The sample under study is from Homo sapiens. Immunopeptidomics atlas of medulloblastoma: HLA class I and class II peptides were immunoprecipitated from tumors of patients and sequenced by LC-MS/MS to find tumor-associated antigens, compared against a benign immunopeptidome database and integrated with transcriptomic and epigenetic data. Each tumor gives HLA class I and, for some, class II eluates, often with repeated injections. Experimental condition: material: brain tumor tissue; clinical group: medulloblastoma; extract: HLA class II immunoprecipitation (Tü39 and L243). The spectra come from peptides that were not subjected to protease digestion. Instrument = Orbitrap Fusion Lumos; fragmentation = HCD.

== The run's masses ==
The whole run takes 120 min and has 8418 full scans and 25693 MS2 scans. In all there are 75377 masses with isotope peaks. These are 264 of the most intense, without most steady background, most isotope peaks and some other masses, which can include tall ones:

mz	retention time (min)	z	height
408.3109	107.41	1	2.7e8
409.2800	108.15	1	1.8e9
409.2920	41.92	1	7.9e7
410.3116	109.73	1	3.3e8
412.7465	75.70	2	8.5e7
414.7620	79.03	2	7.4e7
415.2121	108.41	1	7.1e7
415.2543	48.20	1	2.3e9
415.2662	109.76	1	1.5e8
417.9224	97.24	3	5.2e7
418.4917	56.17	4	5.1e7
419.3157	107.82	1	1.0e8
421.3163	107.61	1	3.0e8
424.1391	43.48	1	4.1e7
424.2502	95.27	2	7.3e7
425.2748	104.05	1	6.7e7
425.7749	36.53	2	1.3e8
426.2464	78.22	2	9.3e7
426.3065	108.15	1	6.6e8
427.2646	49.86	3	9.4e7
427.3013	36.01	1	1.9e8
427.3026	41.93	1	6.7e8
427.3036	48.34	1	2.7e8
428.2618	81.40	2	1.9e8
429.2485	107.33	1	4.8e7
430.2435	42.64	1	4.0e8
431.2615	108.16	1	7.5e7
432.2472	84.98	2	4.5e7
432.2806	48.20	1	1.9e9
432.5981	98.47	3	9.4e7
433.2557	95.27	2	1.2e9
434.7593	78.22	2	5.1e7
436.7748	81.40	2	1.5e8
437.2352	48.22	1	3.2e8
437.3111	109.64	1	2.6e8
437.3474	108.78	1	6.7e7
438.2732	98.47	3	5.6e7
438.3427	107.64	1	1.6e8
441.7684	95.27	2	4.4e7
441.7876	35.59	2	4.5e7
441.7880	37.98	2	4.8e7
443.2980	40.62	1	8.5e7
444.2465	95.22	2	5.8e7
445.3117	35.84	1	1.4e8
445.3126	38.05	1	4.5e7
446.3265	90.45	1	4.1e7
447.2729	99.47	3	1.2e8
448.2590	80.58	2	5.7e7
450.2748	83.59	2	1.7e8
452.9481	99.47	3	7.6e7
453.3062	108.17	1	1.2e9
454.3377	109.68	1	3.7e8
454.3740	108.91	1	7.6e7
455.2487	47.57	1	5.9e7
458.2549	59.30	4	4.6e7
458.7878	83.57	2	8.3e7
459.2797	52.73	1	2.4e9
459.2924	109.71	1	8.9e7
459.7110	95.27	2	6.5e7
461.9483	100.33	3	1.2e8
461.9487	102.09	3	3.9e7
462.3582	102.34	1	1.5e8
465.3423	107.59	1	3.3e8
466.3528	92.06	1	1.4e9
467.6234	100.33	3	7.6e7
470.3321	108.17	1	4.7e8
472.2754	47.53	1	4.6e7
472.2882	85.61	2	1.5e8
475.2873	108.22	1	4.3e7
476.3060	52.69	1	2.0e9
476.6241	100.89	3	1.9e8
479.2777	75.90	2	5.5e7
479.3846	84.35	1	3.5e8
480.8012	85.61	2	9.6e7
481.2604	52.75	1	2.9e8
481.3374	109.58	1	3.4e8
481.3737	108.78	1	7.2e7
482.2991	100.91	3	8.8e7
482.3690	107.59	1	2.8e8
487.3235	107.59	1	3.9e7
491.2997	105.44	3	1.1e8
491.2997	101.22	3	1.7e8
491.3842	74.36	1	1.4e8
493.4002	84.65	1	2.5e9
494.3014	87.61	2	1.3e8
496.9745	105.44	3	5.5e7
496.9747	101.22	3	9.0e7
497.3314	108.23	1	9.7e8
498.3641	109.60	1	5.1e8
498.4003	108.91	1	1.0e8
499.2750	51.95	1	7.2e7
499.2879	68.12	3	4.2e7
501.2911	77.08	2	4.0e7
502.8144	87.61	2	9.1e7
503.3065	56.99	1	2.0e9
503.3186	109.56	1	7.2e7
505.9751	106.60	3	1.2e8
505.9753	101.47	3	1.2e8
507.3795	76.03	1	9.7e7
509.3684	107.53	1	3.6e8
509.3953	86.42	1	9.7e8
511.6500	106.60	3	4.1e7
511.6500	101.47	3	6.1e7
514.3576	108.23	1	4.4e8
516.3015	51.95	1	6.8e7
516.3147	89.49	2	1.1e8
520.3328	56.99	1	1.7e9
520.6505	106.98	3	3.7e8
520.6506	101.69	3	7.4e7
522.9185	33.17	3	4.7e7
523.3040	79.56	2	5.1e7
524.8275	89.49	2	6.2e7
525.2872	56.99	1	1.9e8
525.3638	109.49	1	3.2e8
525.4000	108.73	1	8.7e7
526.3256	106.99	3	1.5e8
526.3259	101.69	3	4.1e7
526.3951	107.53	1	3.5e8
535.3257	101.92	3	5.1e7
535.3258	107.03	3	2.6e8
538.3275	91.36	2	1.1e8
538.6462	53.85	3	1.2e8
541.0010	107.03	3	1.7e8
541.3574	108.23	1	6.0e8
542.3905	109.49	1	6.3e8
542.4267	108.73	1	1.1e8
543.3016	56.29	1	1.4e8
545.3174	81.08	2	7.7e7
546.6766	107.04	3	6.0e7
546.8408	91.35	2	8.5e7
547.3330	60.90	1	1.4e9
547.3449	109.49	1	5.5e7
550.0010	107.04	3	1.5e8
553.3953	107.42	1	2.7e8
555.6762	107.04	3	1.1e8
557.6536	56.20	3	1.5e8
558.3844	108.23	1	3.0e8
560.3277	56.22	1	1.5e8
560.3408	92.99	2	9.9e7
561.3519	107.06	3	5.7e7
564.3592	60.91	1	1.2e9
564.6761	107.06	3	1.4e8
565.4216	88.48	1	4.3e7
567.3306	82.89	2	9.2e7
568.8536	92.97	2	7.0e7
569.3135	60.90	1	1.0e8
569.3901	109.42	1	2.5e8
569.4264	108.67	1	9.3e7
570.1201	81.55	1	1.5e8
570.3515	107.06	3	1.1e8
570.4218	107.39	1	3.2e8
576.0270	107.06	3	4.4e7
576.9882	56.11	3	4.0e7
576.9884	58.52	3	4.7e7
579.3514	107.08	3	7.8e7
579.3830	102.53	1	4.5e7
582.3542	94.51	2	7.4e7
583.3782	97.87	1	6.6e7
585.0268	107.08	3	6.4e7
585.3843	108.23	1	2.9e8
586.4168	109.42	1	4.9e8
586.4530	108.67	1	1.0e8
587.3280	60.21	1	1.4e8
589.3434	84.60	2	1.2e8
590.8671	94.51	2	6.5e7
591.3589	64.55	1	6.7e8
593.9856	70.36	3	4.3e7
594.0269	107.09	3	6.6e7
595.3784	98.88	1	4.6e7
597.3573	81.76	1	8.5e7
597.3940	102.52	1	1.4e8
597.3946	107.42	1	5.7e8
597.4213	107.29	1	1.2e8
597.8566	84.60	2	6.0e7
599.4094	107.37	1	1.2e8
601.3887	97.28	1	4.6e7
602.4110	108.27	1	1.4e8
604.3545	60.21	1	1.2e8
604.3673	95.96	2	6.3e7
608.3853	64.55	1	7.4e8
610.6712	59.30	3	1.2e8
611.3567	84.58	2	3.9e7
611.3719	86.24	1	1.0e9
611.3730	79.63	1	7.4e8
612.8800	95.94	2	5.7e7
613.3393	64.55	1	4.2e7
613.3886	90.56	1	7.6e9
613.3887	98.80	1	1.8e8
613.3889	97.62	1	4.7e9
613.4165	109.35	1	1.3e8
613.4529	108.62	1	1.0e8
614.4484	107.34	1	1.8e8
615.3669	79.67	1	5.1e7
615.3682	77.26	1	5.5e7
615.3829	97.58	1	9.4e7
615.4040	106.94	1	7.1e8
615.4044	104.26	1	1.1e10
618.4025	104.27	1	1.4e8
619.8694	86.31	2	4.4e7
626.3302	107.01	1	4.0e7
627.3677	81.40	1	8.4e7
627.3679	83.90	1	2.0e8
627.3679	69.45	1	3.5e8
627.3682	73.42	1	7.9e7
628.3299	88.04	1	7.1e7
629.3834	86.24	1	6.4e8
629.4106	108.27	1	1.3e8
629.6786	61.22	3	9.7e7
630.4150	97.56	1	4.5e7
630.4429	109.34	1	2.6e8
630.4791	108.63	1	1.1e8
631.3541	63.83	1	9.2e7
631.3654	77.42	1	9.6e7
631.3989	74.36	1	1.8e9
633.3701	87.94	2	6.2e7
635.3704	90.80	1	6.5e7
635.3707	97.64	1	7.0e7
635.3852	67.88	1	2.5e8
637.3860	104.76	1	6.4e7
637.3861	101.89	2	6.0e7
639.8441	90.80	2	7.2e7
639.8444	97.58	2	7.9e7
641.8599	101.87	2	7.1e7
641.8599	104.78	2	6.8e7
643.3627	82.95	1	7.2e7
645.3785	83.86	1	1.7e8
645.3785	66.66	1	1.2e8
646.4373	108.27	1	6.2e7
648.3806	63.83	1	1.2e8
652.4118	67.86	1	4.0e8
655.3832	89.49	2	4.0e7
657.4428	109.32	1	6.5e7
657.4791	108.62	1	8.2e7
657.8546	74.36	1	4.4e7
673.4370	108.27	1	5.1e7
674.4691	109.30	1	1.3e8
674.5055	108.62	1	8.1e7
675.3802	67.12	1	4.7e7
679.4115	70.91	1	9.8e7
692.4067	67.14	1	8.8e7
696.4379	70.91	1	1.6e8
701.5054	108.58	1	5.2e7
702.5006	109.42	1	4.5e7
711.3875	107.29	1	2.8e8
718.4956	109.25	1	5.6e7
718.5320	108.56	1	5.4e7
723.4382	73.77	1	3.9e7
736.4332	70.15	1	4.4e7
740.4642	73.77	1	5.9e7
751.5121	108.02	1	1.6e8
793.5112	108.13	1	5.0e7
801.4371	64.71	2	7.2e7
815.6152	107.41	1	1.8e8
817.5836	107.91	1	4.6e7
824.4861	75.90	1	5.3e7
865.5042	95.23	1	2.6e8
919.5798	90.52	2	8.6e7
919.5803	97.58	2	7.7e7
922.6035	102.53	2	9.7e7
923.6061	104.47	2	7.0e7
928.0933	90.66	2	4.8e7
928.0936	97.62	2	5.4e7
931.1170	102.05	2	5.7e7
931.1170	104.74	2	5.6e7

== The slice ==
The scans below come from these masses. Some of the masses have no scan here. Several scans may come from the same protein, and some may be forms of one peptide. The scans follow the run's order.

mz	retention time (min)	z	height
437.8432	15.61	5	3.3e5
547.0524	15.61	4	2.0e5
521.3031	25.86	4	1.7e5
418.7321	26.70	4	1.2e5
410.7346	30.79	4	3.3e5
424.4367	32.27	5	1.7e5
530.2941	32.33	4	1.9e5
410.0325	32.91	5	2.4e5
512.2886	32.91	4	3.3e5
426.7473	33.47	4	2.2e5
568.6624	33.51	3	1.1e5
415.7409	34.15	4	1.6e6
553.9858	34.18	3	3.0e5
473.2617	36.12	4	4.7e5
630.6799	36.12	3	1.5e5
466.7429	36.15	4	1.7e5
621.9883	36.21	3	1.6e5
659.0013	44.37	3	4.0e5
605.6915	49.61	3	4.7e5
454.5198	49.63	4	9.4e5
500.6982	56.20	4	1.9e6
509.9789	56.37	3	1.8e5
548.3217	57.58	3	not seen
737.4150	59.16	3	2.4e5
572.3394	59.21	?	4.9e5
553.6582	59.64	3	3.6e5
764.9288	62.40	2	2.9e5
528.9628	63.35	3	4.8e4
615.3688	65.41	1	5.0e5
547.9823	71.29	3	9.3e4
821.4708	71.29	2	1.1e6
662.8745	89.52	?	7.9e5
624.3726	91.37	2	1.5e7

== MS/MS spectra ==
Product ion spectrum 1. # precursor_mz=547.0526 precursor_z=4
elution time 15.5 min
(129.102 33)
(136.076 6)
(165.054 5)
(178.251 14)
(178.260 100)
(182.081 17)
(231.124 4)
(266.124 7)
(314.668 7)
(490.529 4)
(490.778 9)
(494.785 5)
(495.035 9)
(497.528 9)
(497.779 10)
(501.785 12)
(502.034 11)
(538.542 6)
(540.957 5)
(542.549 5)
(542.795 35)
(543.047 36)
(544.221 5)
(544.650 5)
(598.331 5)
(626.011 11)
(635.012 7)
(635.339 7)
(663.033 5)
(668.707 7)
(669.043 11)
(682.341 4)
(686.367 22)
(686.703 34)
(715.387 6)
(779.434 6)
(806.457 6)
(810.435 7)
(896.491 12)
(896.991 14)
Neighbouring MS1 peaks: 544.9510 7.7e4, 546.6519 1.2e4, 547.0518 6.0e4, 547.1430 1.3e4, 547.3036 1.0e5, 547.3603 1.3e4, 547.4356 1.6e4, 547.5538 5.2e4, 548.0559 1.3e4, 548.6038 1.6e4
Hits:
1. KHQPHKVTQYKKGKDSLY: 0.90
Source protein: Large ribosomal subunit protein eL42 (RPL36A, P83881) (or a close relative)
Peak identities: 136.076 [Imm-Y]; 182.081 [y1+]; 314.668 [b5++]; 542.549 [parent-H2O++++]; 668.707 [b17+++]; 669.043 [b17+++ iso1]; 682.341 [y6+]; 686.367 [y17+++]; 686.703 [y17+++ iso1]; 715.387 [y12++]; 779.434 [y13++]; 810.435 [y7+]; 896.491 [y15++]; 896.991 [y15++ iso1]

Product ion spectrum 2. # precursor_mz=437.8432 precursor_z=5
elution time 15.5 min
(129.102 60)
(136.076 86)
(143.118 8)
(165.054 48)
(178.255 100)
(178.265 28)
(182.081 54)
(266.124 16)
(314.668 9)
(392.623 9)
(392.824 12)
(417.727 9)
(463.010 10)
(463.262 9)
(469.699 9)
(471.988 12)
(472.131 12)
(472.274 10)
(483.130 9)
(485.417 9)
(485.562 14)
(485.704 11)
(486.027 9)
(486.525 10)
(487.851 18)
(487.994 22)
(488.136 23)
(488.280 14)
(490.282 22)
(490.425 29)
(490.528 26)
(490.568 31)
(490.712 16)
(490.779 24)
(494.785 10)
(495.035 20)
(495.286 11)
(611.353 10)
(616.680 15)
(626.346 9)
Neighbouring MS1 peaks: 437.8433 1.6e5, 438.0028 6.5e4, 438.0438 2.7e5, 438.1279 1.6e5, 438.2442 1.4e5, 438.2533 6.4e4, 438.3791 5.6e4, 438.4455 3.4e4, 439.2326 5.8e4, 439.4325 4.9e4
Hits:
1. KHQPHKVTQYKKGKDSLY: 0.60
Source protein: Large ribosomal subunit protein eL42 (RPL36A, P83881) (or a close relative), if the peptide is right
Peak identities: 136.076 [Imm-Y]; 182.081 [y1+]; 314.668 [b5++]

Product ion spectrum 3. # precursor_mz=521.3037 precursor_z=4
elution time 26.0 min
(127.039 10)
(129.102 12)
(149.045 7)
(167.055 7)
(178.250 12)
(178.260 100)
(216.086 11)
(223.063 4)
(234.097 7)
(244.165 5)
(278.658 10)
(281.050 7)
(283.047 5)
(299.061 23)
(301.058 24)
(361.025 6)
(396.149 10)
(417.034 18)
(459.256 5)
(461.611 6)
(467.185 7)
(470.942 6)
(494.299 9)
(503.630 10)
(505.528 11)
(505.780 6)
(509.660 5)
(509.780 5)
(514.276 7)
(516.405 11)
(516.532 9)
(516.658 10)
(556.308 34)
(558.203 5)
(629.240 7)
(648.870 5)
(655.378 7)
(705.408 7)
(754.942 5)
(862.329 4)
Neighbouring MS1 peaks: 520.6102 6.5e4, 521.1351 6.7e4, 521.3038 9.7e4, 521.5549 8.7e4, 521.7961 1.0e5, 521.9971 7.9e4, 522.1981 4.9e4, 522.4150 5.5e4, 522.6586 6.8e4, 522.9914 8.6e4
Hits:
1. EKEEIRKSKSVIVPSGAPK: 0.60
Source protein: Eukaryotic peptide chain release factor GTP-binding subunit ERF3B (GSPT2, Q8IYD1), if the peptide is right
Peak identities: 129.102 [y1-H2O+]; 244.165 [y2+]; 278.658 [y6++]; 459.256 [y5+]; 556.308 [y6+]; 648.870 [b11-H2O++]; 655.378 [y7+]; 705.408 [b12-H2O++]; 754.942 [b13-H2O++]

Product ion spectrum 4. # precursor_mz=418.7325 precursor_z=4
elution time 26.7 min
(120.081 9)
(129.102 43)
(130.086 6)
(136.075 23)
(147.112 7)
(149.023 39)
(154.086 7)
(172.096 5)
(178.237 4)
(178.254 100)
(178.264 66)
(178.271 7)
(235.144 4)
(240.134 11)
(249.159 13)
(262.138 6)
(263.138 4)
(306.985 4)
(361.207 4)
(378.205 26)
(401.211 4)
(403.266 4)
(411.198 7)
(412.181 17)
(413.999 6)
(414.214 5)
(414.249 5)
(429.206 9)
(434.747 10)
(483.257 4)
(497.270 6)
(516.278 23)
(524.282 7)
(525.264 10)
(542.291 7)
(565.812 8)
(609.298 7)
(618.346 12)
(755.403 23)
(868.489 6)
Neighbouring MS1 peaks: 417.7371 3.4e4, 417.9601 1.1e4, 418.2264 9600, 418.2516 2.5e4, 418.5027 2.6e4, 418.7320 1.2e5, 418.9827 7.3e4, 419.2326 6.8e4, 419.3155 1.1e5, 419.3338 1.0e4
Hits:
1. QKGDIVYIHKEVDK: 0.99
Source protein: Vinexin (SORBS3, O60504)
Peak identities: 120.081 [b2-H2O++]; 129.102 [y1-H2O+]; 130.086 [y1-NH3+]; 136.075 [Imm-Y]; 147.112 [y1+]; 240.134 [b2-NH3+]; 262.138 [y2+]; 263.138 [b5-NH3++]; 361.207 [y3+]; 378.205 [y6++]; 401.211 [a4+]; 411.198 [b4-H2O+]; 412.181 [b4-NH3+]; 414.214 [internal YIH]; 429.206 [b4+]; 434.747 [y7++]; 516.278 [y8++]; 524.282 [b5-H2O+]; 525.264 [b5-NH3+]; 542.291 [b5+]; 565.812 [y9++]; 618.346 [y5+]; 755.403 [y6+]; 868.489 [y7+]

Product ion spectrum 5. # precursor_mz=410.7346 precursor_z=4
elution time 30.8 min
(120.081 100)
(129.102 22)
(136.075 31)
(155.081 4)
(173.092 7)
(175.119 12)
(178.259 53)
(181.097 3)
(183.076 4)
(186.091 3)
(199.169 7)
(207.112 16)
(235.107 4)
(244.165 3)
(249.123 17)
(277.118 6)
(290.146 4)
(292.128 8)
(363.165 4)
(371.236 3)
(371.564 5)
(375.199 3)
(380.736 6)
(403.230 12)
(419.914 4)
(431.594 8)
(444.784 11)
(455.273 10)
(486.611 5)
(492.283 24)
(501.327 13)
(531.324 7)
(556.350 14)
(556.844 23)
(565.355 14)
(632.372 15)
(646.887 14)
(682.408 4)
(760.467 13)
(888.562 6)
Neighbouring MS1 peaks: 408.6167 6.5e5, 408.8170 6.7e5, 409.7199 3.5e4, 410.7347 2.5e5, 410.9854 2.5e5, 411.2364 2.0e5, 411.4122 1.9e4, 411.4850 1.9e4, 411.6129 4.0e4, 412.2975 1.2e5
Hits:
1. FEAYQIKKTKLDR: 0.99
Source protein: Vacuolar protein sorting-associated protein 37B (VPS37B, Q9H9H4)
Peak identities: 120.081 [Imm-F]; 136.075 [Imm-Y]; 175.119 [y1+]; 207.112 [internal AY-CO]; 235.107 [internal AY]; 249.123 [a2+]; 277.118 [b2+]; 290.146 [y2+]; 292.128 [internal YQ]; 363.165 [internal AYQ]; 380.736 [y6++]; 403.230 [y3+]; 431.594 [y10+++]; 444.784 [y7++]; 455.273 [y11+++]; 501.327 [y8++]; 531.324 [y4+]; 556.350 [y9-H2O++]; 556.844 [y9-NH3++]; 565.355 [y9++]; 632.372 [y5+]; 646.887 [y10++]; 682.408 [y11++]; 760.467 [y6+]; 888.562 [y7+]

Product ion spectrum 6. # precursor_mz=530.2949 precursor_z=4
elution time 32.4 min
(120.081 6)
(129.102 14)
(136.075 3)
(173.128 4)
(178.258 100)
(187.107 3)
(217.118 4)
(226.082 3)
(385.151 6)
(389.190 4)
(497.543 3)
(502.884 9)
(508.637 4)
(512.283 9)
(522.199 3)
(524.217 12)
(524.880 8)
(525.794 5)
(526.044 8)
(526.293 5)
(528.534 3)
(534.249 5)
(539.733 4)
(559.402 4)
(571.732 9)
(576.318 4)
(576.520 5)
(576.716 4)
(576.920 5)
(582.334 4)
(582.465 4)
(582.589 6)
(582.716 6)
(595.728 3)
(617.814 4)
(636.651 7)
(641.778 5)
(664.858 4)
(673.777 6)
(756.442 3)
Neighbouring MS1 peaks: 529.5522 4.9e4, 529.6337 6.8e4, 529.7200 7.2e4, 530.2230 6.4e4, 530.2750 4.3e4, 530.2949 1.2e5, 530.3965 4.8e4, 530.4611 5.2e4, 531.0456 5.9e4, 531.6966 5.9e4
Hits:
1. LRPLFEKKSLEDKTERE: 0.90
Source protein: Prothrombin (F2, P00734)
Peak identities: 120.081 [Imm-F]; 389.190 [y6++]; 525.794 [parent-H2O++++]; 526.044 [parent-NH3++++]; 526.293 [parent-NH3++++ iso1]; 534.249 [y4+]; 617.814 [y10++]; 756.442 [b6+]

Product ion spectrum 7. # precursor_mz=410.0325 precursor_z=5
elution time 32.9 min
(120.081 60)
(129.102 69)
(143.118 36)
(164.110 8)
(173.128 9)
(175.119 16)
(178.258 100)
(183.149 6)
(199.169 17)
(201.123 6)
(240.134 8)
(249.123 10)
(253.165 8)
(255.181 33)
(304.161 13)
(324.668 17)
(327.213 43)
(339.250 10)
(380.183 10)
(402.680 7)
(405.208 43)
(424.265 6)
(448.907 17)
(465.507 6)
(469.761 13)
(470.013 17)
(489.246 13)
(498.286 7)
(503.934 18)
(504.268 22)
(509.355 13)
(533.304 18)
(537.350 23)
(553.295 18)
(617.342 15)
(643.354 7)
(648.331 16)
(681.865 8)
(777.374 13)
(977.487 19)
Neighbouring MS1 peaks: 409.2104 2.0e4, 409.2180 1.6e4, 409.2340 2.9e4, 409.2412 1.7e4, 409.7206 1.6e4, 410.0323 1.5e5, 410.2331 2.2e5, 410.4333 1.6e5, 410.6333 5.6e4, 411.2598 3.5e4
Hits:
1. GLRPLFEKKSLEDKTER: 0.99
Source protein: Prothrombin (F2, P00734)
Peak identities: 120.081 [Imm-F]; 143.118 [a2+]; 164.110 [b3++]; 173.128 [internal SL-CO]; 175.119 [y1+]; 201.123 [internal SL]; 304.161 [y2+]; 324.668 [y5++]; 327.213 [b3+]; 380.183 [y6-H2O++]; 405.208 [y3+]; 424.265 [b4+]; 489.246 [y8++]; 503.934 [y12+++]; 504.268 [y12+++ iso1]; 509.355 [a5+]; 533.304 [y4+]; 537.350 [b5+]; 553.295 [y9++]; 617.342 [y10++]; 648.331 [y5+]; 681.865 [y11++]; 777.374 [y6+]; 977.487 [y8+]

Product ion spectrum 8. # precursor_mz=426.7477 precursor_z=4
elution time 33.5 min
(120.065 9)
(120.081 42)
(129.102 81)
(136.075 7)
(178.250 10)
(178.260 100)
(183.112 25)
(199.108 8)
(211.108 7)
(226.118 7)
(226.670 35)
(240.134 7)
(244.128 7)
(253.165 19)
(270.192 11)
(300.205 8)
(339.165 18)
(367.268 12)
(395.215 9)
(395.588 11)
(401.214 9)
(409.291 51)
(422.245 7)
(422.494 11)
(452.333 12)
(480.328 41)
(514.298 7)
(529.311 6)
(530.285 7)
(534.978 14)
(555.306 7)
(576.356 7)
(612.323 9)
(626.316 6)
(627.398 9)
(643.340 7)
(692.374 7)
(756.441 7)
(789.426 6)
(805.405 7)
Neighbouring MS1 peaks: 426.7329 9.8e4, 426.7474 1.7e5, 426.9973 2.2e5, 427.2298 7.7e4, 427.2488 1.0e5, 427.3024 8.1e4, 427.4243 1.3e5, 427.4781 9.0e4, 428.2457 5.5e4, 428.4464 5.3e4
Hits:
1. LRPLFEKKSLEDKT: 0.90
Source protein: Prothrombin (F2, P00734)
Peak identities: 120.065 [y1+]; 120.081 [Imm-F]; 253.165 [b2-NH3+]; 270.192 [b2+]; 422.245 [parent-H2O++++]; 422.494 [parent-NH3++++]; 452.333 [a4+]; 480.328 [b4+]; 530.285 [y9-H2O++]; 627.398 [b5+]; 756.441 [b6+]

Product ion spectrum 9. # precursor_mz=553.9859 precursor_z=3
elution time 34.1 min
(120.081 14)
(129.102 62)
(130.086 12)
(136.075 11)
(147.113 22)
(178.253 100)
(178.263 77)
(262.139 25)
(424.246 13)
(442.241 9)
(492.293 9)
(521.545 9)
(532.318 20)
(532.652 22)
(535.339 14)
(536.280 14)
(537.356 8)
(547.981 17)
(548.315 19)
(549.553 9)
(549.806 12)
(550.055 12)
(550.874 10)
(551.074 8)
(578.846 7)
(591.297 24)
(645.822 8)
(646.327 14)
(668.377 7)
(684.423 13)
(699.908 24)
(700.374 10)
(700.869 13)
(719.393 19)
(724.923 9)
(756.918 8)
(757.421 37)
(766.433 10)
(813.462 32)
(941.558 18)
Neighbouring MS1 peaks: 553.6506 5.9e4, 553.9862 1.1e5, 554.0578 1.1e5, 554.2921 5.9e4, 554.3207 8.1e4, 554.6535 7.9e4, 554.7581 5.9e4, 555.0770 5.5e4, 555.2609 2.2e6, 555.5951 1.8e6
Against scan 7, the neutral mass is about 386.19 Da lighter. Recurring here: that scan's b5+. Shifted by that mass, divided by the ion's charge: that scan's y4+ to 147.113 (y1+ here), y5+ to 262.139 (y2+ here), y8+ to 591.297 (y5+ here), y10++ to 424.246 (y7++ here).
Hits:
1. GLRPLFEKKSLEDK: 0.99
Source protein: Prothrombin (F2, P00734)
Peak identities: 120.081 [Imm-F]; 129.102 [y1-H2O+]; 130.086 [y1-NH3+]; 147.113 [y1+]; 262.139 [y2+]; 424.246 [y7++]; 537.356 [b5+]; 547.981 [parent-H2O+++]; 548.315 [parent-NH3+++]; 578.846 [b10++]; 591.297 [y5+]; 684.423 [b6+]; 699.908 [b12++]; 719.393 [y6+]; 757.421 [b13++]; 813.462 [b7+]; 941.558 [b8+]

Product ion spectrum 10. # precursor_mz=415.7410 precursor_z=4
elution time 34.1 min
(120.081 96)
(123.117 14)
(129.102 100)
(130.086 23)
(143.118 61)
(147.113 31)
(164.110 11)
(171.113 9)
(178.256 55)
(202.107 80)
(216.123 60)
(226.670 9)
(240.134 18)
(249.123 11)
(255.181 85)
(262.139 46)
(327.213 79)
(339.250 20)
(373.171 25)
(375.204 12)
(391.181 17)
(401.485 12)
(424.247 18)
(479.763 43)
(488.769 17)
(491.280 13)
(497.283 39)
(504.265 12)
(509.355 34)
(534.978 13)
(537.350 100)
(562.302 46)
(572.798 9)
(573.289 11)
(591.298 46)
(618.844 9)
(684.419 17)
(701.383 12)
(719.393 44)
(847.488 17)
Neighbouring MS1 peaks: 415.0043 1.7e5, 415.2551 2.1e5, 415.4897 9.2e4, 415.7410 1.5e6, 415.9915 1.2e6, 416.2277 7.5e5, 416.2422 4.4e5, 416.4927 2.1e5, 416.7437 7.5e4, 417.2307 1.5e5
Same neutral mass as scan 9, at another charge and at about the same time. Recurring here: that scan's b5+, b6+, y1+, y2+, y5+, y6+ and y7++.
Hits:
1. GLRPLFEKKSLEDK: 0.99
Source protein: Prothrombin (F2, P00734)
Peak identities: 120.081 [Imm-F]; 129.102 [y1-H2O+]; 130.086 [y1-NH3+]; 143.118 [a2+]; 147.113 [y1+]; 164.110 [b3++]; 171.113 [b2+]; 262.139 [y2+]; 327.213 [b3+]; 373.171 [y3-H2O+]; 375.204 [y9+++]; 391.181 [y3+]; 401.485 [y13++++]; 424.247 [y7++]; 479.763 [y8-H2O++]; 488.769 [y8++]; 497.283 [y12+++]; 504.265 [y4+]; 509.355 [a5+]; 534.978 [y13+++]; 537.350 [b5+]; 562.302 [y9++]; 573.289 [y5-H2O+]; 591.298 [y5+]; 618.844 [y10++]; 684.419 [b6+]; 701.383 [y6-H2O+]; 719.393 [y6+]; 847.488 [y7+]

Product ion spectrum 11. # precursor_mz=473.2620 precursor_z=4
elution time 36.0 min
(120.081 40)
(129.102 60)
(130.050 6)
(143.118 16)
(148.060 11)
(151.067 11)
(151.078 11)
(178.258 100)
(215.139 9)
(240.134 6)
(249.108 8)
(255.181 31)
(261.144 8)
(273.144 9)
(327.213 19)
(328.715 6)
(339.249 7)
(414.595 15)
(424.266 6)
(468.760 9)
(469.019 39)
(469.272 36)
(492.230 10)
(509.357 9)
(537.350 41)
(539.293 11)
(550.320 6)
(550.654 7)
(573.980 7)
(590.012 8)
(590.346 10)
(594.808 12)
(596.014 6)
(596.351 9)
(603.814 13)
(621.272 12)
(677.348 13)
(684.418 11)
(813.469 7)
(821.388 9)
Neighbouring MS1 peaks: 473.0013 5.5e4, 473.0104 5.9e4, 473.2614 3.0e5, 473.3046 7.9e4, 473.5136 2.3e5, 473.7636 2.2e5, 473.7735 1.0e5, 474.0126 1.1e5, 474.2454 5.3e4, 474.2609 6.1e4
Compared with scan 7, the neutral mass is about 156.11 Da lighter. The peaks in common include scan 7's b3+, b4+ and b5+. Moved by the same mass, divided by the ion's charge: that scan's y3+ to 249.108 (y2+ here), y5+ to 492.230 (y4+ here), y6+ to 621.272 (y5+ here), y8+ to 821.388 (y7+ here), y10++ to 539.293 (y9++ here).
Hits:
1. GLRPLFEKKSLEDKTE: 0.99
Source protein: Prothrombin (F2, P00734)
Peak identities: 120.081 [Imm-F]; 130.050 [y1-H2O+]; 143.118 [a2+]; 148.060 [y1+]; 249.108 [y2+]; 327.213 [b3+]; 424.266 [b4+]; 468.760 [parent-H2O++++]; 492.230 [y4+]; 509.357 [a5+]; 537.350 [b5+]; 539.293 [y9++]; 573.980 [y14+++]; 594.808 [y10-H2O++]; 603.814 [y10++]; 621.272 [y5+]; 677.348 [y11++]; 684.418 [b6+]; 813.469 [b7+]; 821.388 [y7+]

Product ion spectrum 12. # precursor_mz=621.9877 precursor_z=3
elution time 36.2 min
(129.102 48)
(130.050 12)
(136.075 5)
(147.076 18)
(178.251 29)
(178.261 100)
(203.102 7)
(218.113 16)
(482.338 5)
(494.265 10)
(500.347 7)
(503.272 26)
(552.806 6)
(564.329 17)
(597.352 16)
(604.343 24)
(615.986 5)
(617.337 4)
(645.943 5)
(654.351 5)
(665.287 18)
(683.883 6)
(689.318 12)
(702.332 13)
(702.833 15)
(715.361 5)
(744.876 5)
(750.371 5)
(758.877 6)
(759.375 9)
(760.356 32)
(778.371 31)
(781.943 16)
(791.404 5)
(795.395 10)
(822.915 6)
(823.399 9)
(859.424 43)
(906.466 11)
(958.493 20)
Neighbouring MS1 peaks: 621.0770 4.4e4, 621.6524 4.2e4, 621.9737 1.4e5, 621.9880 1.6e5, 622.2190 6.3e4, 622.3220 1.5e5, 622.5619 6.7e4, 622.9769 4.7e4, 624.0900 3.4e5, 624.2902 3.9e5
Hits:
1. RESYELKVVAADRGSPS: 0.90
Source protein: Protocadherin-1 (PCDH1, Q08174)
Peak identities: 136.075 [Imm-Y]; 203.102 [y2+]; 494.265 [b8-H2O++]; 503.272 [b8++]; 552.806 [b9++]; 615.986 [parent-H2O+++]; 665.287 [b5+]; 689.318 [y7+]; 750.371 [a6+]; 760.356 [y8+]; 778.371 [b6+]; 822.915 [b15-NH3++]; 859.424 [y9+]; 906.466 [b7+]; 958.493 [y10+]

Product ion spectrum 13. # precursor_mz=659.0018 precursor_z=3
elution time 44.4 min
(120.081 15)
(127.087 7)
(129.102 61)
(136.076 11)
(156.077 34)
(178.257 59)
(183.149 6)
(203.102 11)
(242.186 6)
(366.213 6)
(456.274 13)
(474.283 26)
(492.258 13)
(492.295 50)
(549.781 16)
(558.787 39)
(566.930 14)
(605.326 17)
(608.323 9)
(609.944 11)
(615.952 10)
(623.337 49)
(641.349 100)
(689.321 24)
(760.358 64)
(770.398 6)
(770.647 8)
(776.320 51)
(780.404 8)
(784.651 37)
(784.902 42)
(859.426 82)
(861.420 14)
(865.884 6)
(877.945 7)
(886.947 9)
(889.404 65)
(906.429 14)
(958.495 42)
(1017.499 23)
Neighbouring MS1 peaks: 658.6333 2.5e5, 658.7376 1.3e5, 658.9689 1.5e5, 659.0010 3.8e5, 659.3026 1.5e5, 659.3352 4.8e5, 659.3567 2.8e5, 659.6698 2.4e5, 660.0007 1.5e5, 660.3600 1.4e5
Against scan 12, this peptide measures about 111.04 Da heavier. Recurring here: that scan's y2+, y7+, y8+, y9+ and y10+. Shifted by that mass, divided by the ion's charge: that scan's b5+ to 776.320 (b6+ here), b6+ to 889.404 (b7+ here), b7+ to 1017.499 (b8+ here), b8++ to 558.787 (b9++ here), b9++ to 608.323 (b10++ here).
Hits:
1. (-17.03)-QRESYELKVVAADRGSPS: 0.90
Source protein: Protocadherin-1 (PCDH1, Q08174)
Peak identities: 136.076 [Imm-Y]; 203.102 [y2+]; 242.186 [internal LK]; 549.781 [b9-H2O++]; 558.787 [b9++]; 608.323 [b10++]; 689.321 [y7+]; 760.358 [y8+]; 776.320 [b6+]; 859.426 [y9+]; 877.945 [b16-H2O++]; 886.947 [b16++]; 889.404 [b7+]; 958.495 [y10+]; 1017.499 [b8+]

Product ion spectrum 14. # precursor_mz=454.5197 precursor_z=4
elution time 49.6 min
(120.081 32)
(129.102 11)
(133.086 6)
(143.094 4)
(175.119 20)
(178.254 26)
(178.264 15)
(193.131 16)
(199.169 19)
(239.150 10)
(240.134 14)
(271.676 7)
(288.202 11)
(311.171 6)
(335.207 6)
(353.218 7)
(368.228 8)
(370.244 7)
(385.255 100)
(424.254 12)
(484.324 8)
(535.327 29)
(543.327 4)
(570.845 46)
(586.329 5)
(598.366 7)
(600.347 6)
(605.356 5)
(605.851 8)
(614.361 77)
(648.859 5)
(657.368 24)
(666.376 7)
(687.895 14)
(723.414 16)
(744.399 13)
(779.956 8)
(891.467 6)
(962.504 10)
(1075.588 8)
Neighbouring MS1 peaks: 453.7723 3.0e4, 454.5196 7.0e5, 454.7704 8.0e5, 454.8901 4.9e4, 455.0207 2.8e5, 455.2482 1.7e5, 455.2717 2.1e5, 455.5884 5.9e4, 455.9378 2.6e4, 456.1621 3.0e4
Hits:
1. QKIAFSATRTINVPLR: 0.99
Source protein: Complement C1q subcomponent subunit B (C1QB, P02746)
Peak identities: 120.081 [b2-H2O++]; 175.119 [y1+]; 193.131 [y3++]; 239.150 [b2-H2O+]; 240.134 [b2-NH3+]; 288.202 [y2+]; 311.171 [internal NVP]; 353.218 [b3-NH3+]; 368.228 [y3-NH3+]; 370.244 [b3+]; 385.255 [y3+]; 424.254 [b4-NH3+]; 484.324 [y4+]; 535.327 [y9++]; 570.845 [y10++]; 598.366 [y5+]; 600.347 [b11-H2O++]; 605.356 [y11-H2O++]; 605.851 [y11-NH3++]; 614.361 [y11++]; 657.368 [b6-H2O+]; 666.376 [b12++]; 687.895 [y12++]; 723.414 [y13++]; 779.956 [y14++]

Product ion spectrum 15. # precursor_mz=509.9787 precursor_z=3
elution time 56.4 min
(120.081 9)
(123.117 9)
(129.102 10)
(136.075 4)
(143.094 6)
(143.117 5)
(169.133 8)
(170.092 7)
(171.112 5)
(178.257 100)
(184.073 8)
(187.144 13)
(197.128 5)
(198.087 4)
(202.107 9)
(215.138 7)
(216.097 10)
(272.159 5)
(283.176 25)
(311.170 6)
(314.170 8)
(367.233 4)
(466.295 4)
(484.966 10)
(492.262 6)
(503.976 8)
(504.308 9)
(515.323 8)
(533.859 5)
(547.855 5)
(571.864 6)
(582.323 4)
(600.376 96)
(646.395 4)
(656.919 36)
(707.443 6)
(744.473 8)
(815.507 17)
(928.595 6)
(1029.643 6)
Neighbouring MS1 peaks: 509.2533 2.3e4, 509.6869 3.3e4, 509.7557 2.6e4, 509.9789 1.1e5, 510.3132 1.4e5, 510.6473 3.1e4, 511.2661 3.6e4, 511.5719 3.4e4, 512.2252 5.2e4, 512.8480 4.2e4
Hits:
1. GGTIGLTIAKRIQIS: 0.99
Source protein: NAD(P) transhydrogenase, mitochondrial (NNT, Q13423)
Peak identities: 143.117 [internal IG-CO]; 171.112 [internal IG]; 187.144 [internal TI-CO]; 197.128 [internal TI-H2O]; 198.087 [b3-H2O+]; 215.138 [internal TI]; 216.097 [b3+]; 272.159 [internal GTI]; 311.170 [b4-H2O+]; 503.976 [parent-H2O+++]; 504.308 [parent-NH3+++]; 515.323 [y9++]; 571.864 [y10++]; 582.323 [b7-H2O+]; 600.376 [y11++]; 646.395 [b13-H2O++]; 656.919 [y12++]; 707.443 [y13++]; 744.473 [y6+]; 815.507 [y7+]; 928.595 [y8+]; 1029.643 [y9+]

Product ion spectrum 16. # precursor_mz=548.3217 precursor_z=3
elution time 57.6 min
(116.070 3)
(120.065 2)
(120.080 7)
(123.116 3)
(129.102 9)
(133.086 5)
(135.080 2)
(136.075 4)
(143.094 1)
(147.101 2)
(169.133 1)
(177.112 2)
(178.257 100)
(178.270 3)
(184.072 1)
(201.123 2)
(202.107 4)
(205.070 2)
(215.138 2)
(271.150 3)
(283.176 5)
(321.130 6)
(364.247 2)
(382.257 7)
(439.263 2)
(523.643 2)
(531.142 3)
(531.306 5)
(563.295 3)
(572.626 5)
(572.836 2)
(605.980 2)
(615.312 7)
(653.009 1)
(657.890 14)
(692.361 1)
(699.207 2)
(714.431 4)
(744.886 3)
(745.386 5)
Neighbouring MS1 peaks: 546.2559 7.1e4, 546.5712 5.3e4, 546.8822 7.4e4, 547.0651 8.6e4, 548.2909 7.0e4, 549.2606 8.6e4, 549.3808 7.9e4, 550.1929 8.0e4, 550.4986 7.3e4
Relative to scan 15, this peptide measures about 115.03 Da heavier. Shifted by that mass, divided by the ion's charge: scan 15's y9++ to 572.836 (y10++ here), y11++ to 657.890 (y12++ here), y12++ to 714.431 (y13++ here).
Hits:
1. GGTIGLTIAKRIQISD: 0.60
Source protein: NAD(P) transhydrogenase, mitochondrial (NNT, Q13423), if the peptide is right
Peak identities: 572.836 [y10++]; 657.890 [y12++]; 714.431 [y13++]

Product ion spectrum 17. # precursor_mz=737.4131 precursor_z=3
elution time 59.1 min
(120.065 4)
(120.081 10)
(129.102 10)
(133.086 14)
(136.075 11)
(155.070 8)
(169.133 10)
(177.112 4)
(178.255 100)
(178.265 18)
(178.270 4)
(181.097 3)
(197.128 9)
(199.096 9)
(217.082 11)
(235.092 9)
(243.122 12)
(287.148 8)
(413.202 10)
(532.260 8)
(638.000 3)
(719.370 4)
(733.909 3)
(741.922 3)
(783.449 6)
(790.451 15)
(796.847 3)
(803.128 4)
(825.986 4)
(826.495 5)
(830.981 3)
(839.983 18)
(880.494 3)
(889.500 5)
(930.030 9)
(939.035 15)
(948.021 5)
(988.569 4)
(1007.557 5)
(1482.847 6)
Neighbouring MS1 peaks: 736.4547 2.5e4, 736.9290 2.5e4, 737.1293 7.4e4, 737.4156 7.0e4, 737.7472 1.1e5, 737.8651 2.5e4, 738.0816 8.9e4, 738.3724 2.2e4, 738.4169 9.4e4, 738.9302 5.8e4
Hits:
1. VPPGVAKPLFRSTQSLPTVDT: 0.90
Source protein: DNA excision repair protein ERCC-1 (ERCC1, P07992)
Peak identities: 120.065 [y1+]; 120.081 [Imm-F]; 169.133 [a2+]; 197.128 [b2+]; 217.082 [y2-H2O+]; 235.092 [y2+]; 413.202 [internal PTVD]; 532.260 [y5+]; 783.449 [b15++]; 830.981 [b16-H2O++]; 839.983 [b16++]; 930.030 [b18-H2O++]; 939.035 [b18++]; 988.569 [b19++]; 1007.557 [y19++]

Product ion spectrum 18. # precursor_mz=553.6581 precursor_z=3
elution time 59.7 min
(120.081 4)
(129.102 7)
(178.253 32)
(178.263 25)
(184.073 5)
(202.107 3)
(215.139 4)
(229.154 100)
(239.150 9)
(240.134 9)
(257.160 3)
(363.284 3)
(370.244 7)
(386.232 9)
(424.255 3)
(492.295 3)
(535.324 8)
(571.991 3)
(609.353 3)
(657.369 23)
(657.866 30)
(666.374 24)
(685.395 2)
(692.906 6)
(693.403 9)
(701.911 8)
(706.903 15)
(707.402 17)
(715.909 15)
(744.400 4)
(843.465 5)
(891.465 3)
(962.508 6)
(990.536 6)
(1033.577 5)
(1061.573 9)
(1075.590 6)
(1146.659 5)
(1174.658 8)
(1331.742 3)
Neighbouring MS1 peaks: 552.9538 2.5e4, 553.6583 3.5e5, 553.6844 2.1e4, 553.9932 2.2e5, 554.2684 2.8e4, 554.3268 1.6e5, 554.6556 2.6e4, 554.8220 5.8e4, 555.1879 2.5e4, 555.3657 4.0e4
Relative to scan 14, the neutral mass is about 156.10 Da lighter. The peaks in common include that scan's b3+ and b12++. Moved by the same mass, divided by the ion's charge: scan 14's y3+ to 229.154 (y2+ here), y14++ to 701.911 (y13++ here).
Hits:
1. QKIAFSATRTINVPL: 0.90
Source protein: Complement C1q subcomponent subunit B (C1QB, P02746)
Peak identities: 120.081 [b2-H2O++]; 215.139 [internal TI]; 229.154 [y2+]; 239.150 [b2-H2O+]; 240.134 [b2-NH3+]; 257.160 [b2+]; 370.244 [b3+]; 424.255 [b4-NH3+]; 609.353 [b11++]; 657.369 [b6-H2O+]; 657.866 [b12-NH3++]; 666.374 [b12++]; 692.906 [y13-H2O++]; 693.403 [y13-H2O++ iso1]; 701.911 [y13++]; 706.903 [b13-H2O++]; 707.402 [b13-NH3++]; 715.909 [b13++]; 1331.742 [b12+]

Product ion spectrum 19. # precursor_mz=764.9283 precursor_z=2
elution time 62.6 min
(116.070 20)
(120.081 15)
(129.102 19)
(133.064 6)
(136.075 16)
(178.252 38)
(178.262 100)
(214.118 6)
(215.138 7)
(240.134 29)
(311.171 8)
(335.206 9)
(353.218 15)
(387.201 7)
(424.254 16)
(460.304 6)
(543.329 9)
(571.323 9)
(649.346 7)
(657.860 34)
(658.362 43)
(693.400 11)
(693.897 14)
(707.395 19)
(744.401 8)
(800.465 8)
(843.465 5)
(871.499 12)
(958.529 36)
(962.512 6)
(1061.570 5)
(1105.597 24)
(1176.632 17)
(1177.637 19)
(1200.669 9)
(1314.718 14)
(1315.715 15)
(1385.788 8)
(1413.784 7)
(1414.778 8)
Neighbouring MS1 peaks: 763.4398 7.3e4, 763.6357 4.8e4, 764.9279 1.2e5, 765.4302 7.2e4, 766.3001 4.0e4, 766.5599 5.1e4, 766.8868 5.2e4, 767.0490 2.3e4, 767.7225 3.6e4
Hits:
1. (-17.03)-QKIAFSATRTINVP: 0.99
Source protein: Complement C1q subcomponent subunit B (C1QB, P02746)
Peak identities: 116.070 [y1+]; 120.081 [Imm-F]; 214.118 [internal NV]; 215.138 [y2+]; 240.134 [b2+]; 311.171 [y3-H2O+]; 335.206 [b3-H2O+]; 353.218 [b3+]; 424.254 [b4+]; 543.329 [a5+]; 571.323 [b5+]; 649.346 [b12-NH3++]; 657.860 [b12++]; 658.362 [b12++ iso1]; 707.395 [b13++]; 800.465 [y7+]; 871.499 [y8+]; 958.529 [y9+]; 1105.597 [y10+]; 1176.632 [y11+]; 1177.637 [y11+ iso1]; 1200.669 [b11+]; 1314.718 [b12+]; 1315.715 [b12+ iso1]; 1385.788 [a13+]; 1413.784 [b13+]; 1414.778 [b13+ iso1]

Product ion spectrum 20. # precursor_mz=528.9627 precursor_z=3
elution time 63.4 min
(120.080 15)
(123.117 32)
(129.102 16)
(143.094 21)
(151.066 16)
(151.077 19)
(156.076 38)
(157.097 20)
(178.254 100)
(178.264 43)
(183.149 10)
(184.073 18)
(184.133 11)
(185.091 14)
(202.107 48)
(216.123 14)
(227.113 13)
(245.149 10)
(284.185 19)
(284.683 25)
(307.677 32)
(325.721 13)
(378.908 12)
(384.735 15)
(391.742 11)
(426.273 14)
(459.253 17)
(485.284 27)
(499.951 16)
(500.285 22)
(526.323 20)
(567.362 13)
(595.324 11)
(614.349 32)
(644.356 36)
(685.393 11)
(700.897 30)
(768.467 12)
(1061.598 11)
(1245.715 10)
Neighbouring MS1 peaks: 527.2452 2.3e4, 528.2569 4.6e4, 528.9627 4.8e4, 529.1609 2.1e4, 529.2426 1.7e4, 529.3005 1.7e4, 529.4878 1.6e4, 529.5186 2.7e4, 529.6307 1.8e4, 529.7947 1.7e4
Hits:
1. SPLVSRLTLYDIAH: 0.90
Source protein: Malate dehydrogenase, mitochondrial (MDH2, P40926)
Peak identities: 156.076 [y1+]; 157.097 [a2+]; 185.091 [b2+]; 227.113 [y2+]; 499.951 [y13+++]; 500.285 [y13+++ iso1]; 644.356 [y11++]; 700.897 [y12++]

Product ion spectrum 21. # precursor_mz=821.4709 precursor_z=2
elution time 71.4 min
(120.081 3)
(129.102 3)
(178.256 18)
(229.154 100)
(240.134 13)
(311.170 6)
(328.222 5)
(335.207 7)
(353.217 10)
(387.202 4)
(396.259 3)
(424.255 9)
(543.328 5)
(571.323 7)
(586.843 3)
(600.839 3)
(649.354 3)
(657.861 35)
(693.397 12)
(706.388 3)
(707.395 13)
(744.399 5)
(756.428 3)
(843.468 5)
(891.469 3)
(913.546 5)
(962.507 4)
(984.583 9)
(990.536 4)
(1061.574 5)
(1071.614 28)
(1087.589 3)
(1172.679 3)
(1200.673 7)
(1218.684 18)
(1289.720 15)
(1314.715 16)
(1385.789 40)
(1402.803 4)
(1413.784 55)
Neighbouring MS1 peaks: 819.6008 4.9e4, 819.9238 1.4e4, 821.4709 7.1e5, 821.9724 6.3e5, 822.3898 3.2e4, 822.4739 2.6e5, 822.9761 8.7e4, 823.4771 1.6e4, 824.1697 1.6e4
Relative to scan 18, the neutral mass is about 17.03 Da lighter. Recurring here: scan 18's y2+. Moved by the same mass, divided by the ion's charge: that scan's b2+ to 240.134, b3+ to 353.217, b11++ to 600.839, b12+ to 1314.715, b12++ to 657.861.
Hits:
1. (-17.03)-QKIAFSATRTINVPL: 0.99
Source protein: Complement C1q subcomponent subunit B (C1QB, P02746)
Peak identities: 120.081 [Imm-F]; 229.154 [y2+]; 240.134 [b2+]; 311.170 [internal NVP]; 328.222 [y3+]; 335.207 [b3-H2O+]; 353.217 [b3+]; 396.259 [a4+]; 424.255 [b4+]; 543.328 [a5+]; 571.323 [b5+]; 600.839 [b11++]; 649.354 [b12-NH3++]; 657.861 [b12++]; 693.397 [y13-NH3++]; 707.395 [b13++]; 913.546 [y8+]; 984.583 [y9+]; 1071.614 [y10+]; 1087.589 [b10+]; 1172.679 [a11+]; 1200.673 [b11+]; 1218.684 [y11+]; 1289.720 [y12+]; 1314.715 [b12+]; 1385.789 [y13-NH3+]; 1402.803 [y13+]; 1413.784 [b13+]

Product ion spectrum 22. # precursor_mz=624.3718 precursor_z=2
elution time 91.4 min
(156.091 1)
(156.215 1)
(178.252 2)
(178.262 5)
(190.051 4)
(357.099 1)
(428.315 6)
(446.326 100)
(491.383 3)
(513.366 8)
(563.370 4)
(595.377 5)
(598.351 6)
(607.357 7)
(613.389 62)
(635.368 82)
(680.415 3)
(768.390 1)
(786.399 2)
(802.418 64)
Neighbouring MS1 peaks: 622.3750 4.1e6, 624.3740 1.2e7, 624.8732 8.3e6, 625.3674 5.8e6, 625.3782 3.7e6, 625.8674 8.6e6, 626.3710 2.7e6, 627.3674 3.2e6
Hits: no reliable match

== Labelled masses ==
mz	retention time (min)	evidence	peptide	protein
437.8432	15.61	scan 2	KHQPHKVTQYKKGKDSLY (uncertain)	RPL36A (or a close relative), if the peptide is right
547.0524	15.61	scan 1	KHQPHKVTQYKKGKDSLY	RPL36A (or a close relative)
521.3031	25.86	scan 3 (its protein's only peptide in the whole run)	EKEEIRKSKSVIVPSGAPK (uncertain)	GSPT2, if the peptide is right (rests on one peptide)
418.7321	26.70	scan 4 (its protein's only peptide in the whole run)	QKGDIVYIHKEVDK	SORBS3 (rests on one peptide)
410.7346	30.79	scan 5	FEAYQIKKTKLDR	VPS37B
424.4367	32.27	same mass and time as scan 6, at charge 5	LRPLFEKKSLEDKTERE	F2
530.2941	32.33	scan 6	LRPLFEKKSLEDKTERE	F2
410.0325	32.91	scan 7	GLRPLFEKKSLEDKTER	F2
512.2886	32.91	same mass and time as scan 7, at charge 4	GLRPLFEKKSLEDKTER	F2
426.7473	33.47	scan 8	LRPLFEKKSLEDKT	F2
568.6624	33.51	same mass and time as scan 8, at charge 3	LRPLFEKKSLEDKT	F2
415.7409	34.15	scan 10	GLRPLFEKKSLEDK	F2
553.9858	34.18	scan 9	GLRPLFEKKSLEDK	F2
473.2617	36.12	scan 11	GLRPLFEKKSLEDKTE	F2
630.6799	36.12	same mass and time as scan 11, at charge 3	GLRPLFEKKSLEDKTE	F2
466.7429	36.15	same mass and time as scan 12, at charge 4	RESYELKVVAADRGSPS	PCDH1
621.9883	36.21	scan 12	RESYELKVVAADRGSPS	PCDH1
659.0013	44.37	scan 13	(-17.03)-QRESYELKVVAADRGSPS	PCDH1
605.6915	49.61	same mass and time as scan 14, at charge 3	QKIAFSATRTINVPLR	C1QB
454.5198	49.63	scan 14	QKIAFSATRTINVPLR	C1QB
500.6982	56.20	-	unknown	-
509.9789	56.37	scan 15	GGTIGLTIAKRIQIS	NNT
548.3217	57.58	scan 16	GGTIGLTIAKRIQISD (uncertain)	NNT, if the peptide is right
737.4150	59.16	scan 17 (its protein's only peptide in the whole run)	VPPGVAKPLFRSTQSLPTVDT	ERCC1 (rests on one peptide)
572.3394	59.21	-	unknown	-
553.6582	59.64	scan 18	QKIAFSATRTINVPL	C1QB
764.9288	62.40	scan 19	(-17.03)-QKIAFSATRTINVP	C1QB
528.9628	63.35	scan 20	SPLVSRLTLYDIAH	MDH2
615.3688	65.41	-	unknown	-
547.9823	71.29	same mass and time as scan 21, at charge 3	(-17.03)-QKIAFSATRTINVPL	C1QB
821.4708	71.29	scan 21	(-17.03)-QKIAFSATRTINVPL	C1QB
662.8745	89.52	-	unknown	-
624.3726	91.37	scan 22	unknown	-

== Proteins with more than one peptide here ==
- Scans 6, 7, 8, 9, 10 and 11: 5 peptides of Prothrombin (F2, P00734). These scans cover residues 337-354 of its 622 residues.
- Scans 12 and 13: 2 peptides of Protocadherin-1 (PCDH1, Q08174). These scans cover residues 574-591 of its 1060 residues.
- Scans 14, 18, 19 and 21: 3 peptides of Complement C1q subcomponent subunit B (C1QB, P02746). These scans cover residues 120-135 of its 253 residues.